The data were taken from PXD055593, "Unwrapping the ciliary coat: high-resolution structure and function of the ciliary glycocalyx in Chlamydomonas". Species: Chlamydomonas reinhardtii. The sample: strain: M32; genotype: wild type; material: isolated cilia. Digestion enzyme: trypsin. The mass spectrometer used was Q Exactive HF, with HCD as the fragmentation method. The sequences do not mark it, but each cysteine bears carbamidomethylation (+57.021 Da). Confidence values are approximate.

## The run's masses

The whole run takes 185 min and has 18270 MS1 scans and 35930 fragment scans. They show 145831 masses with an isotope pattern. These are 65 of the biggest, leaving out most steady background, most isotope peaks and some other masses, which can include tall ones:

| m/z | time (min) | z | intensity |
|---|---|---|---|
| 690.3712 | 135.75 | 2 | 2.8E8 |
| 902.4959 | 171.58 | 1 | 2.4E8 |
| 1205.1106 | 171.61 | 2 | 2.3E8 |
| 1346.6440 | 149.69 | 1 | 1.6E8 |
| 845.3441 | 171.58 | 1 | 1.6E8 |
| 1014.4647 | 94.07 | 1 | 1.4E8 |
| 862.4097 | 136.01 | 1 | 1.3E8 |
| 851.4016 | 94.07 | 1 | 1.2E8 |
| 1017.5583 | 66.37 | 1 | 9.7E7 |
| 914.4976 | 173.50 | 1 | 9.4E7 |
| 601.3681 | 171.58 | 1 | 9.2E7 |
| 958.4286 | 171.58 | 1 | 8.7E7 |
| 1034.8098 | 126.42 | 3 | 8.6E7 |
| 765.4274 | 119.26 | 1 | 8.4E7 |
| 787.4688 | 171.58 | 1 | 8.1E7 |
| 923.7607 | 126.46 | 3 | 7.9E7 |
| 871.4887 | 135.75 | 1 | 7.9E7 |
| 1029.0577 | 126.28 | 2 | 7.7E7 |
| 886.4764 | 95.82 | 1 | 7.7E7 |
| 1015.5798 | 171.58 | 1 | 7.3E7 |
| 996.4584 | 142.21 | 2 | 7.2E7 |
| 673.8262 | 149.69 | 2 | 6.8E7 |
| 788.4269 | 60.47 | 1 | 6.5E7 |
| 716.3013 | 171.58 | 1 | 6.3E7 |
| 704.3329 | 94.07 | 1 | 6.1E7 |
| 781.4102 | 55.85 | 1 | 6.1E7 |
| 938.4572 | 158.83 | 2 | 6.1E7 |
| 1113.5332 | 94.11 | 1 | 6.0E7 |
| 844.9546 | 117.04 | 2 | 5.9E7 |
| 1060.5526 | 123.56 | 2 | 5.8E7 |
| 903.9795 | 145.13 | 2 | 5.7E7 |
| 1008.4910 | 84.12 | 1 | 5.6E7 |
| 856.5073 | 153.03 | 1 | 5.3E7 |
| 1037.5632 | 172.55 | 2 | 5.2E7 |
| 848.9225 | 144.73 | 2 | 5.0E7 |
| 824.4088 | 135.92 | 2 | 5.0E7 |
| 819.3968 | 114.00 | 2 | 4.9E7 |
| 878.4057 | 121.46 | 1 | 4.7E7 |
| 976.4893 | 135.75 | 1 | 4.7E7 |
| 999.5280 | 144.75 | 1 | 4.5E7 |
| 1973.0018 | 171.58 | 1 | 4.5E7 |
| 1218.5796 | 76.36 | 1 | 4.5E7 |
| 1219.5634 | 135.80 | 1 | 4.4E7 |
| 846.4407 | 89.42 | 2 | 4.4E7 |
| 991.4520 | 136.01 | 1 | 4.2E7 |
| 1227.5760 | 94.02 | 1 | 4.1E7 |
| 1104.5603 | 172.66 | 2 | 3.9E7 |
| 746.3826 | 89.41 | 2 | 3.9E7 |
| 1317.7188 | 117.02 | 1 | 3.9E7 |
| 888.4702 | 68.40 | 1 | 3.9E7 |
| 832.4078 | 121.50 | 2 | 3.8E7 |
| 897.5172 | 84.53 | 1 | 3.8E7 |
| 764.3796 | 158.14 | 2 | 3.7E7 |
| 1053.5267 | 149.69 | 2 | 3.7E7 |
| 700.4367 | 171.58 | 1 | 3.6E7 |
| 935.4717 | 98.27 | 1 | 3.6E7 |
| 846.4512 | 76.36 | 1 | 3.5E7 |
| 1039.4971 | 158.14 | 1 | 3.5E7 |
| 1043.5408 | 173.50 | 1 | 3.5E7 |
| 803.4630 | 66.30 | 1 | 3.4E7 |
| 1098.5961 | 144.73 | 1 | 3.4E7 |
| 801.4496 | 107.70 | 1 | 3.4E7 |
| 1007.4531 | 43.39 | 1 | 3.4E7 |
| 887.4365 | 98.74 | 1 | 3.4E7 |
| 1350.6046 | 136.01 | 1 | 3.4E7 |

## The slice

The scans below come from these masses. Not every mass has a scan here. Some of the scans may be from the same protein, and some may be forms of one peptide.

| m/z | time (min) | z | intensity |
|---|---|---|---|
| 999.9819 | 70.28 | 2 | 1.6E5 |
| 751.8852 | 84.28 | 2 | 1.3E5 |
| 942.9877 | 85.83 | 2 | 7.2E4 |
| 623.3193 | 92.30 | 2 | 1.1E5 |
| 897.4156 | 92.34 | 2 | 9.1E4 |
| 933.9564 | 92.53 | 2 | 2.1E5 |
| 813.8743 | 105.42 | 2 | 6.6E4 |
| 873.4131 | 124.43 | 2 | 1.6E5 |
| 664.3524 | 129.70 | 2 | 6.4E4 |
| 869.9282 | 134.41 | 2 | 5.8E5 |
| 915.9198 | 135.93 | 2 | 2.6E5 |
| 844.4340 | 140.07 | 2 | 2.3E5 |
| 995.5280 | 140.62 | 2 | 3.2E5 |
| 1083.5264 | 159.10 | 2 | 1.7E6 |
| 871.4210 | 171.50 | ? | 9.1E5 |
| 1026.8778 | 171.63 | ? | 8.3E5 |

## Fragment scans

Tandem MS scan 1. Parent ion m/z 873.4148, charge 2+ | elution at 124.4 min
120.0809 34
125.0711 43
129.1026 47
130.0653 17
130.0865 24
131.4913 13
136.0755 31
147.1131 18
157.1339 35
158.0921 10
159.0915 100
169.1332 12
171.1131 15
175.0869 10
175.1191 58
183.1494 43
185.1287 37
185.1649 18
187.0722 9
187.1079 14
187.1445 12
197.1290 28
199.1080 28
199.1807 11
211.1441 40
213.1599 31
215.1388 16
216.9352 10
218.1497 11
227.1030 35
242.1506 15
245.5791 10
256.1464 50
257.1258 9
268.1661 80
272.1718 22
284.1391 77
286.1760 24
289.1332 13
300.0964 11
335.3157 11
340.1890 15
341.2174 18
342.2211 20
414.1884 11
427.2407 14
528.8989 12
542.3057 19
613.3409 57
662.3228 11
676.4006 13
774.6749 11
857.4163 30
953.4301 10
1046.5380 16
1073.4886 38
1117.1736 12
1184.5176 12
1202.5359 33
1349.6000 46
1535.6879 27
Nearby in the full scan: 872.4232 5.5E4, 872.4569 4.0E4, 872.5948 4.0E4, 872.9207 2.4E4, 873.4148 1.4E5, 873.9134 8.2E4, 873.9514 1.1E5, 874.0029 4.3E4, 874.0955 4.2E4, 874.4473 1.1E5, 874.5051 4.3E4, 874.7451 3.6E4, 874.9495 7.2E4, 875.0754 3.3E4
Peak annotations: 187.1079 y2 +PA, 542.3057 y6, 613.3409 y7 +A, 857.4163 y9 +ED, 1073.4886 y11 +TD, 1202.5359 y12 +E, 1349.6000 y13 +F, 1535.6879 y14 +W, 211.1441 b2 +LP, 1184.5176 y12-18, 183.1494 a2, 120.0809 immonium F, 159.0915 immonium W
Leading candidate: LPWFETDEDAGAARPA
Reliability: high
Protein: Protein kinase domain-containing protein (CHLRE_03g206650v5, A8IX78)

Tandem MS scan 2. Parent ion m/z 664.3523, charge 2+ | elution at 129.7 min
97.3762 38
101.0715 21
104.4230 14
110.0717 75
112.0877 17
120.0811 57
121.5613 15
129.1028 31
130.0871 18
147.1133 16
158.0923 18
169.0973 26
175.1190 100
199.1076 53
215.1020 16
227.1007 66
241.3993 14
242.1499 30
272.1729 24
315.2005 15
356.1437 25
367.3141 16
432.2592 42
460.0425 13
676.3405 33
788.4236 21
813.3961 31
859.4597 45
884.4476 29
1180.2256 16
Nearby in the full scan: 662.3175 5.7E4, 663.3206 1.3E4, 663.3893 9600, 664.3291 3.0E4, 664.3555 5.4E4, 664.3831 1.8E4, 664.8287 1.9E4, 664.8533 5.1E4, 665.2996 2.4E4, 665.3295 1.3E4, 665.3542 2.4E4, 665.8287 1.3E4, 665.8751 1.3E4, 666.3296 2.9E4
Peak annotations: 175.1190 y1 +R, 432.2592 y4 +GSI, 788.4236 y8, 859.4597 y9 +A, 227.1007 b2 +PE, 356.1437 b3 +E, 158.0923 y1-17, 199.1076 a2, 242.1499 internal LAG, 112.0877 immonium R-17
Leading candidate: PEELAGLADGSIR
Reliability: high
Protein: DUF924 domain-containing protein (CHLRE_07g329650v5, A0A2K3DJU8)

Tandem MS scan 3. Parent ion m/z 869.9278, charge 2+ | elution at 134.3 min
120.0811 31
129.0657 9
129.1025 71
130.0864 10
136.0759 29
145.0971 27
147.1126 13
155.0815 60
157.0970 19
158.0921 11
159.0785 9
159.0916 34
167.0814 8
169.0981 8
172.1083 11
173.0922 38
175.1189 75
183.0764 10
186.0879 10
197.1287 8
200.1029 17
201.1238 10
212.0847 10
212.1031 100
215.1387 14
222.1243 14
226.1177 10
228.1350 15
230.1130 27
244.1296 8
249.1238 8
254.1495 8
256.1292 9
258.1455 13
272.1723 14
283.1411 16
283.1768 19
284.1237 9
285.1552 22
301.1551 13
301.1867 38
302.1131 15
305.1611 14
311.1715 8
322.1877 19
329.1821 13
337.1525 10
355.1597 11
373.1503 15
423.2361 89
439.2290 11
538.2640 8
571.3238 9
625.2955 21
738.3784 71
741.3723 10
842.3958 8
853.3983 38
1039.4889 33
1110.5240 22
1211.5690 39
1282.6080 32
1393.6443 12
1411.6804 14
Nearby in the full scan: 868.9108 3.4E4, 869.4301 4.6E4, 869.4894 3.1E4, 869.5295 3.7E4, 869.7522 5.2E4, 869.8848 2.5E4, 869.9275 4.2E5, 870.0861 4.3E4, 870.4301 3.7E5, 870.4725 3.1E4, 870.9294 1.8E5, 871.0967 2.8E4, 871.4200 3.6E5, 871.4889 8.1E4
Peak annotations: 175.1189 y1 +R, 322.1877 y2 +F, 423.2361 y3 +T, 538.2640 y4 +D, 625.2955 y5 +S, 738.3784 y6 +I, 853.3983 y7 +D, 1039.4889 y8 +W, 1110.5240 y9 +A, 1211.5690 y10 +T, 1282.6080 y11 +A, 173.0922 b2 +AT, 230.1130 b3 +G, 329.1821 b4 +V, 158.0921 y1-17, 305.1611 y2-17, 1393.6443 y12-17, 155.0815 b2-18, 212.1031 b3-18, 311.1715 b4-18, 439.2290 b5-18, 145.0971 a2, 301.1867 a4, 129.1025 internal GV-28, 157.0970 internal GV, 159.0785 internal TG, 172.1083 internal QA-28, 200.1029 internal QA, 201.1238 internal IS, 226.1177 internal ATA-18, 228.1350 internal VQ, 244.1296 internal ATA, 249.1238 internal TF, 258.1455 internal TGV, 285.1552 internal GVQ, 302.1131 internal WD, 373.1503 internal AWD, 120.0811 immonium F, 159.0916 immonium W
Leading candidate: ATGVQATAWDISDTFR
Reliability: high
Protein: Dynein axonemal intermediate chain 4 (BOP5, Q5XPS1)

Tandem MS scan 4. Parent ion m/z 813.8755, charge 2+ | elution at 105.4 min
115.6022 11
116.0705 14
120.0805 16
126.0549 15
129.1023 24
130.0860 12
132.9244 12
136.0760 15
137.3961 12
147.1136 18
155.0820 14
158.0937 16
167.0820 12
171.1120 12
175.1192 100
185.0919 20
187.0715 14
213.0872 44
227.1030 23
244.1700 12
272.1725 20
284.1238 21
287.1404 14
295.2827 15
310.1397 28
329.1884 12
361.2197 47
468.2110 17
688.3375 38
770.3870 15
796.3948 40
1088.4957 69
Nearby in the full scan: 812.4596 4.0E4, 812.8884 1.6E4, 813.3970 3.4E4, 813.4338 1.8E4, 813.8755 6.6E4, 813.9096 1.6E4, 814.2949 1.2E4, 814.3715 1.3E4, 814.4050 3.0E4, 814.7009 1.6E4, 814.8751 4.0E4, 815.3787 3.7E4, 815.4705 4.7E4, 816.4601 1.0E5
Peak annotations: 175.1192 y1 +R, 688.3375 y8, 1088.4957 y12, 310.1397 b3 +PPD, 468.2110 b5 +AS, 158.0937 y1-17, 284.1238 internal PDA
Leading candidate: PPDASAPSTDAGEAAGGR
Reliability: medium
Protein: Uncharacterized protein (CHLRE_16g656200v5, A0A2K3CT72), if the peptide is right

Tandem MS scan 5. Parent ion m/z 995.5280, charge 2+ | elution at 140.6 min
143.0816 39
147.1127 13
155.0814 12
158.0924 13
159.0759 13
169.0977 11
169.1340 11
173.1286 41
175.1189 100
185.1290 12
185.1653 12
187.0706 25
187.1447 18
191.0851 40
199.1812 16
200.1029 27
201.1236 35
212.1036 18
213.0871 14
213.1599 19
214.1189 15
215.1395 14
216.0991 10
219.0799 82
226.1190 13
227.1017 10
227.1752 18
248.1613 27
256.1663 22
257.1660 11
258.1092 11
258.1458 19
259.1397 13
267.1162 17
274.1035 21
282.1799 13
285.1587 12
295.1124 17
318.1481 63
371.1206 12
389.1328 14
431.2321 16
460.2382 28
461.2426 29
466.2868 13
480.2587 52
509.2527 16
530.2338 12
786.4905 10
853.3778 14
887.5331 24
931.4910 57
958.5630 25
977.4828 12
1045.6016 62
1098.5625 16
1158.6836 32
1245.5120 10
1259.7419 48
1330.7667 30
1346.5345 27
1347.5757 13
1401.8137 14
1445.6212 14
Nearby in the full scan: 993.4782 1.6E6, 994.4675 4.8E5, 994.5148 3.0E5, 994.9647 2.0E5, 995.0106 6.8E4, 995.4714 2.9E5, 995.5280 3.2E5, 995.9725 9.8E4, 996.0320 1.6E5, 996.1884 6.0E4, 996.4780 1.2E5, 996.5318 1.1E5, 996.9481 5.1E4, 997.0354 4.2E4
Peak annotations: 175.1189 y1 +R, 786.4905 y7, 887.5331 y8 +T, 958.5630 y9 +A, 1045.6016 y10 +S, 1158.6836 y11 +L, 1259.7419 y12 +T, 1330.7667 y13 +A, 1401.8137 y14 +A, 201.1236 b2 +SL, 258.1458 b3 +G, 158.0924 y1-17, 173.1286 a2, 258.1092 internal DAA, 274.1035 internal GES, 389.1328 internal GESD
Leading candidate: SLGESDAATLSATSNLALLR
Reliability: high
Protein: Uncharacterized protein (CHLRE_16g656200v5, A0A2K3CT72)

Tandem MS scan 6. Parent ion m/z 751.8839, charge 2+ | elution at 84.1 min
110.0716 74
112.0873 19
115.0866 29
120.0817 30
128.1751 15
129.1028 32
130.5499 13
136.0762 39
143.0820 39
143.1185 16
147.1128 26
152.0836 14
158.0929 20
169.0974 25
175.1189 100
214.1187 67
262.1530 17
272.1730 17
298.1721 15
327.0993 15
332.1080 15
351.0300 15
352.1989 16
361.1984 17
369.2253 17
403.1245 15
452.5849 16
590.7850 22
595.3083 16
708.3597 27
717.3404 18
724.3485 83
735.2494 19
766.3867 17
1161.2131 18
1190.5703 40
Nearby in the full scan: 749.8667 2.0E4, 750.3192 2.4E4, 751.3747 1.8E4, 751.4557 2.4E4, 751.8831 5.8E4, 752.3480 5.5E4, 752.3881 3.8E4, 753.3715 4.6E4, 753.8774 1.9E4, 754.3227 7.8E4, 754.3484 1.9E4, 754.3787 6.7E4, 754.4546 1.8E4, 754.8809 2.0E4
Peak annotations: 175.1189 y1 +R, 262.1530 y2 +S, 708.3597 y6, 1190.5703 y10, 143.0820 b2 +AA, 214.1187 b3 +A, 158.0929 y1-17, 115.0866 a2, 112.0873 immonium R-17, 120.0817 immonium F
Leading candidate: AAAVPEQQDAFISR
Reliability: medium
Protein: Dynein axonemal intermediate chain 4 (BOP5, Q5XPS1), if the peptide is right

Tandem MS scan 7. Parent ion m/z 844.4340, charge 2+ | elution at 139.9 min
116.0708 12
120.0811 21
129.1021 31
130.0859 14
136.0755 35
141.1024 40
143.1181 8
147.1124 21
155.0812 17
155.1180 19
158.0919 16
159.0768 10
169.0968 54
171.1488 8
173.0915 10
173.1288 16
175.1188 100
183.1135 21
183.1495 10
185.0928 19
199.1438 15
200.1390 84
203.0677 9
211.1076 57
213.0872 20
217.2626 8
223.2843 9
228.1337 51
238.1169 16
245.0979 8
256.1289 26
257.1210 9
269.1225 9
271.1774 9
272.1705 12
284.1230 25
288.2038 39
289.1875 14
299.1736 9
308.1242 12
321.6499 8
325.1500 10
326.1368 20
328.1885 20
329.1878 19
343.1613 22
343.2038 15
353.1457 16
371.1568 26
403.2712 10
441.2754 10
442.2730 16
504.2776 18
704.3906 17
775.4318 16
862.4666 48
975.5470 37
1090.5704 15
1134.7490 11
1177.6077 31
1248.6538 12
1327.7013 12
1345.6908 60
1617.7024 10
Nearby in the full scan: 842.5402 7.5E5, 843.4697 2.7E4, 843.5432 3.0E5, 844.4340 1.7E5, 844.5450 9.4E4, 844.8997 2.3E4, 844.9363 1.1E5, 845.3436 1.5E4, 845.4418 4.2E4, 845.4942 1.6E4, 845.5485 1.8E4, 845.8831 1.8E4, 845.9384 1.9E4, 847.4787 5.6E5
Peak annotations: 175.1188 y1 +R, 288.2038 y2 +L, 504.2776 y4 +SE, 704.3906 y6 +TV, 775.4318 y7 +A, 862.4666 y8 +S, 975.5470 y9 +L, 1090.5704 y10 +D, 1177.6077 y11 +S, 1248.6538 y12 +A, 1345.6908 y13 +P, 228.1337 b2 +NL, 343.1613 b3 +D, 158.0919 y1-17, 271.1774 y2-17, 1327.7013 y13-18, 211.1076 b2-17, 325.1500 b3-18, 326.1368 b3-17, 200.1390 a2, 141.1024 internal PA-28, 155.0812 internal AT-18, 159.0768 internal AS, 169.0968 internal PA, 173.0915 internal AT, 185.0928 internal DP-28, 203.0677 internal SD, 213.0872 internal DP, 238.1169 internal PAS-18, 256.1289 internal PAS, 284.1230 internal DPA, 371.1568 internal DPAS
Leading candidate: NLDPASDLSATVSELR
Reliability: high
Protein: FAM194 C-terminal domain-containing protein (CHLRE_07g322550v5, A0A2K3DJ50)

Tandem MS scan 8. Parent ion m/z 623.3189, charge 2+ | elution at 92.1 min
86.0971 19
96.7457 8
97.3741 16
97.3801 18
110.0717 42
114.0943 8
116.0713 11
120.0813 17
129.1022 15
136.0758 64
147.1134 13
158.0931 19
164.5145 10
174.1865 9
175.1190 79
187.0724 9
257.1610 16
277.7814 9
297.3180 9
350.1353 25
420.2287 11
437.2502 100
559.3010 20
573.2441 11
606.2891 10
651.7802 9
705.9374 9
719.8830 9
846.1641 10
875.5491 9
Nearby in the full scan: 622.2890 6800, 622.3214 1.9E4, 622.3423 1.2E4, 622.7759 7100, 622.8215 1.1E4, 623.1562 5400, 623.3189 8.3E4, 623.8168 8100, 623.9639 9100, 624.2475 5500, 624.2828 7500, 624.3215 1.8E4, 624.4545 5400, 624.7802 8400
Peak annotations: no ion series assigned
Leading candidate: no confident match

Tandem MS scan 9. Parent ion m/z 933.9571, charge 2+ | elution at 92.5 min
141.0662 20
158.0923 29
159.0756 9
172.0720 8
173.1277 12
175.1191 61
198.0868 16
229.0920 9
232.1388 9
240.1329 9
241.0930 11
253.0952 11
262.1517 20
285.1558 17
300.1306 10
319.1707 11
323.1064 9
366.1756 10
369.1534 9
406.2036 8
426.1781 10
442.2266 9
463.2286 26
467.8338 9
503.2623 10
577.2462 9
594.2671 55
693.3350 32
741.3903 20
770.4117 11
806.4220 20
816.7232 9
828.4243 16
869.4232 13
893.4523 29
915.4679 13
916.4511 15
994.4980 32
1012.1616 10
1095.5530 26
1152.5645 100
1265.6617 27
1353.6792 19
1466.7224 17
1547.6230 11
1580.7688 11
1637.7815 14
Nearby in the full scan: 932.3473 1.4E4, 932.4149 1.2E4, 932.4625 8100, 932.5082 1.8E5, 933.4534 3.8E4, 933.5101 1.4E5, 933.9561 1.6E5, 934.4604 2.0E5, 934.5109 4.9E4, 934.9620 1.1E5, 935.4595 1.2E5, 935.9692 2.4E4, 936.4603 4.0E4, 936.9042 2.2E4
Peak annotations: 175.1191 y1 +R, 232.1388 y2 +G, 319.1707 y3 +S, 406.2036 y4 +S, 463.2286 y5 +G, 594.2671 y6 +M, 693.3350 y7 +V, 806.4220 y8 +L, 893.4523 y9 +S, 994.4980 y10 +T, 1095.5530 y11 +T, 1152.5645 y12 +G, 1265.6617 y13 +L, 1466.7224 y16 +GGS, 1580.7688 y18 +GG, 1637.7815 y19 +G, 159.0756 b2 +GT, 158.0923 y1-17, 577.2462 y6-17, 141.0662 b2-18, 172.0720 internal GGG, 229.0920 internal GGGG
Leading candidate: GTAGGGGGSLGTTSLVMGSSGR
Reliability: high
Protein: FAM194 C-terminal domain-containing protein (CHLRE_07g322550v5, A0A2K3DJ50)

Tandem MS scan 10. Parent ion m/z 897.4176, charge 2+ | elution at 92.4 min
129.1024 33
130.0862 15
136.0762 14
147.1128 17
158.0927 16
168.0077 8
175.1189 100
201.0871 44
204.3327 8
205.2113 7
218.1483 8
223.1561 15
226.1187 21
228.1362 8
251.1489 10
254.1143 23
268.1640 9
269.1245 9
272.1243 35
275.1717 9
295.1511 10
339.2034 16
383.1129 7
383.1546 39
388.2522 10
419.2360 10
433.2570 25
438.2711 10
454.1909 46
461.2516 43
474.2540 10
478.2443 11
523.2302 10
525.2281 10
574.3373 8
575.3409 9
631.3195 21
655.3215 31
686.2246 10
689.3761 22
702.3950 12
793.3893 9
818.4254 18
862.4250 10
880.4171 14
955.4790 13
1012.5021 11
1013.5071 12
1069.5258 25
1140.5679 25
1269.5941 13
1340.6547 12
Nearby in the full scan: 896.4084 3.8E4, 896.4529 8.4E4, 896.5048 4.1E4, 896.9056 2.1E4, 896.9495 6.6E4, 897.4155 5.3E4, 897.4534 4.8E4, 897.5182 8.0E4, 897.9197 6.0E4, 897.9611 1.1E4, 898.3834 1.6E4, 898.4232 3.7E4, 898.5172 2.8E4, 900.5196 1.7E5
Peak annotations: 175.1189 y1 +R, 419.2360 y3 +ML, 689.3761 y7, 818.4254 y8 +E, 955.4790 y9 +H, 478.2443 y9^2+, 1012.5021 y10 +G, 1069.5258 y11 +G, 1140.5679 y12 +A, 1269.5941 y13 +E, 1340.6547 y14 +A, 254.1143 b3 +[Gln->pyro-Glu]-QAA, 383.1546 b4 +E, 454.1909 b5 +A, 525.2281 b6 +A, 158.0927 y1-17, 226.1187 a3, 201.0871 internal AE, 272.1243 internal AAE, 1013.5071 y10 13C
Leading candidate: [Gln->pyro-Glu]-QAAEAAEAGGHEAAAGMLR
Reliability: high
Protein: DUF924 domain-containing protein (CHLRE_07g329650v5, A0A2K3DJU8)

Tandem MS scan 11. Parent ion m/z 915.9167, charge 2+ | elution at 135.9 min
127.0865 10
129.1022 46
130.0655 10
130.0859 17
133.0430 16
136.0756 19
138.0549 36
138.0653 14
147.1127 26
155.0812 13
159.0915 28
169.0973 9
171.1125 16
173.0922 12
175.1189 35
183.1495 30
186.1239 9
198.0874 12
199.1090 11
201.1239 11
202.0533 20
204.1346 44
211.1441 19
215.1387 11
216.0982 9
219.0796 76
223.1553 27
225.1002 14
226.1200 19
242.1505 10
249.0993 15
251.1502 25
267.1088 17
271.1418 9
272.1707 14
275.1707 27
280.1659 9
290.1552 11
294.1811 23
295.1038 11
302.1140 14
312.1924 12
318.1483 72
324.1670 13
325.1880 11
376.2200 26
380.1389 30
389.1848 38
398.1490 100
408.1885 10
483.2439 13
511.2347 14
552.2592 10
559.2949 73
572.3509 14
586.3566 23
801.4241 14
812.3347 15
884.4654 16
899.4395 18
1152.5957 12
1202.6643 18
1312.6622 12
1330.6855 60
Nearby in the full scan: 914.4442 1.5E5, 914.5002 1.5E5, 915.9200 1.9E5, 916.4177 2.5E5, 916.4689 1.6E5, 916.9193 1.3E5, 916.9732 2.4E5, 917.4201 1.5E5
Peak annotations: 147.1127 y1 +K, 204.1346 y2 +G, 275.1707 y3 +A, 376.2200 y4 +T, 586.3566 y6 +PL, 398.1490 b3 +MEH, 511.2347 b4 +L, 812.3347 b6 +WD, 129.1022 y1-18, 130.0859 y1-17, 186.1239 y2-18, 380.1389 b3-18, 294.1811 internal PLT-18, 312.1924 internal PLT, 552.2592 internal HLWD, 133.0430 immonium C(cam), 159.0915 immonium W
Leading candidate: MEHLWDWSCPLTAGK
Reliability: high
Protein: Dynein axonemal intermediate chain 4 (BOP5, Q5XPS1)

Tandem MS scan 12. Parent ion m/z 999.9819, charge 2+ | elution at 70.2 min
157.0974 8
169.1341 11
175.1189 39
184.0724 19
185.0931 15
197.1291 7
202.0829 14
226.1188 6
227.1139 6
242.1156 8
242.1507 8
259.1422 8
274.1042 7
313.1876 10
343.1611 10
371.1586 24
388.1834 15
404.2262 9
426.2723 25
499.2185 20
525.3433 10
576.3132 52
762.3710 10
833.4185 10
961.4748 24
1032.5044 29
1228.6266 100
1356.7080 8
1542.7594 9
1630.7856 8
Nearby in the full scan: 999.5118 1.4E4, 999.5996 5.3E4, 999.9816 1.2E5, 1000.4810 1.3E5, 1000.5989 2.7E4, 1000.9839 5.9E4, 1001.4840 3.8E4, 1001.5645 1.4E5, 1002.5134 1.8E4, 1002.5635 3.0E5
Peak annotations: 175.1189 y1 +R, 404.2262 y4 +AAS, 576.3132 y6 +AT, 762.3710 y8 +AD, 833.4185 y9 +A, 961.4748 y11 +GA, 1032.5044 y12 +A, 1228.6266 y14 +PV, 1356.7080 y15 +Q, 1542.7594 y17 +GE, 202.0829 b3 +GGS, 184.0724 b3-18, 157.0974 internal PS-28, 169.1341 internal PV-28, 185.0931 internal PS, 197.1291 internal PV, 226.1188 internal QP, 242.1156 internal PSG, 274.1042 internal SGE, 343.1611 internal SAPS, 371.1586 internal PSGE, 499.2185 internal PSGEQ
Leading candidate: GGSAPSGEQPVAGAAADATAASR
Reliability: high
Protein: Uncharacterized protein (CHLRE_04g216000v5, A0A2K3DTQ6)

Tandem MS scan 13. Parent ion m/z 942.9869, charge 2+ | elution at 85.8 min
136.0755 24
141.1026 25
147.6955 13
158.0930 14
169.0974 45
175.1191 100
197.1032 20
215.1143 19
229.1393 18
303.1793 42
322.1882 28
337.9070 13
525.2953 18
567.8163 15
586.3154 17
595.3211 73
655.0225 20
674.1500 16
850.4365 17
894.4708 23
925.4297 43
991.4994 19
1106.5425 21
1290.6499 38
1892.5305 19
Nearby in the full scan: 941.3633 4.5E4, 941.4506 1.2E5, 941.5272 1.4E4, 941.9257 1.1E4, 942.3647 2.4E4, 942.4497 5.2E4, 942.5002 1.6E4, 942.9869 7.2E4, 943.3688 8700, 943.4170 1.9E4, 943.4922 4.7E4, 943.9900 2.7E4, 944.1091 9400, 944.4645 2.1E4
Peak annotations: 175.1191 y1 +R, 595.3211 y5, 894.4708 y8 +LAD, 1106.5425 y10 +PD, 169.0974 b2 +PA, 991.4994 b11, 1290.6499 b14 +LAD, 158.0930 y1-17, 215.1143 y2-17, 141.1026 a2, 136.0755 immonium Y
Leading candidate: PAPAAGTGRPDLADTYVGR
Reliability: fairly high
Protein: Uncharacterized protein (CHLRE_04g216000v5, A0A2K3DTQ6)

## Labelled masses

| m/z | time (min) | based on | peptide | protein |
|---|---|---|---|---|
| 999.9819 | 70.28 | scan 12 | GGSAPSGEQPVAGAAADATAASR | Uncharacterized protein (A0A2K3DTQ6) |
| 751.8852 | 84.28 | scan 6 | AAAVPEQQDAFISR (uncertain) | BOP5, if the peptide is right |
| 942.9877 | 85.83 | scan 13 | PAPAAGTGRPDLADTYVGR | Uncharacterized protein (A0A2K3DTQ6) |
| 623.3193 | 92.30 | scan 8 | not assigned | - |
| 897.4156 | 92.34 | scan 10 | [Gln->pyro-Glu]-QAAEAAEAGGHEAAAGMLR | DUF924 domain-containing protein (A0A2K3DJU8) |
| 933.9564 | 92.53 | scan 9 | GTAGGGGGSLGTTSLVMGSSGR | FAM194 C-terminal domain-containing protein (A0A2K3DJ50) |
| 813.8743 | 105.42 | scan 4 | PPDASAPSTDAGEAAGGR (uncertain) | Uncharacterized protein (A0A2K3CT72), if the peptide is right |
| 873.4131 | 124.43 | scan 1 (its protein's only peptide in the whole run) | LPWFETDEDAGAARPA | Protein kinase domain-containing protein (A8IX78) (rests on one peptide) |
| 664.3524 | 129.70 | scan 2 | PEELAGLADGSIR | DUF924 domain-containing protein (A0A2K3DJU8) |
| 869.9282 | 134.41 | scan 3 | ATGVQATAWDISDTFR | BOP5 |
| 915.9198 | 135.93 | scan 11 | MEHLWDWSCPLTAGK | BOP5 |
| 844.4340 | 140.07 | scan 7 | NLDPASDLSATVSELR | FAM194 C-terminal domain-containing protein (A0A2K3DJ50) |
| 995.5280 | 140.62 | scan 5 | SLGESDAATLSATSNLALLR | Uncharacterized protein (A0A2K3CT72) |
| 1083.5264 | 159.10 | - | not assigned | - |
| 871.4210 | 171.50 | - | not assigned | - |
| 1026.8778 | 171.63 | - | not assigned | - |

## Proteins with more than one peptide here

- Scans 2 and 10: 2 peptides of DUF924 domain-containing protein (CHLRE_07g329650v5, A0A2K3DJU8). These scans cover residues 150-168 and 200-212 of its 214 residues.
- Scans 3 and 11: 2 peptides of Dynein axonemal intermediate chain 4 (BOP5, Q5XPS1). These scans cover residues 282-297 and 604-618 of its 1057 residues. Scan 6 may belong here too.
- Scans 7 and 9: 2 peptides of FAM194 C-terminal domain-containing protein (CHLRE_07g322550v5, A0A2K3DJ50). These scans cover residues 189-204 and 235-256 of its 449 residues.
- Scans 12 and 13: 2 peptides of Uncharacterized protein (CHLRE_04g216000v5, A0A2K3DTQ6). These scans cover residues 234-252 and 703-725 of its 897 residues.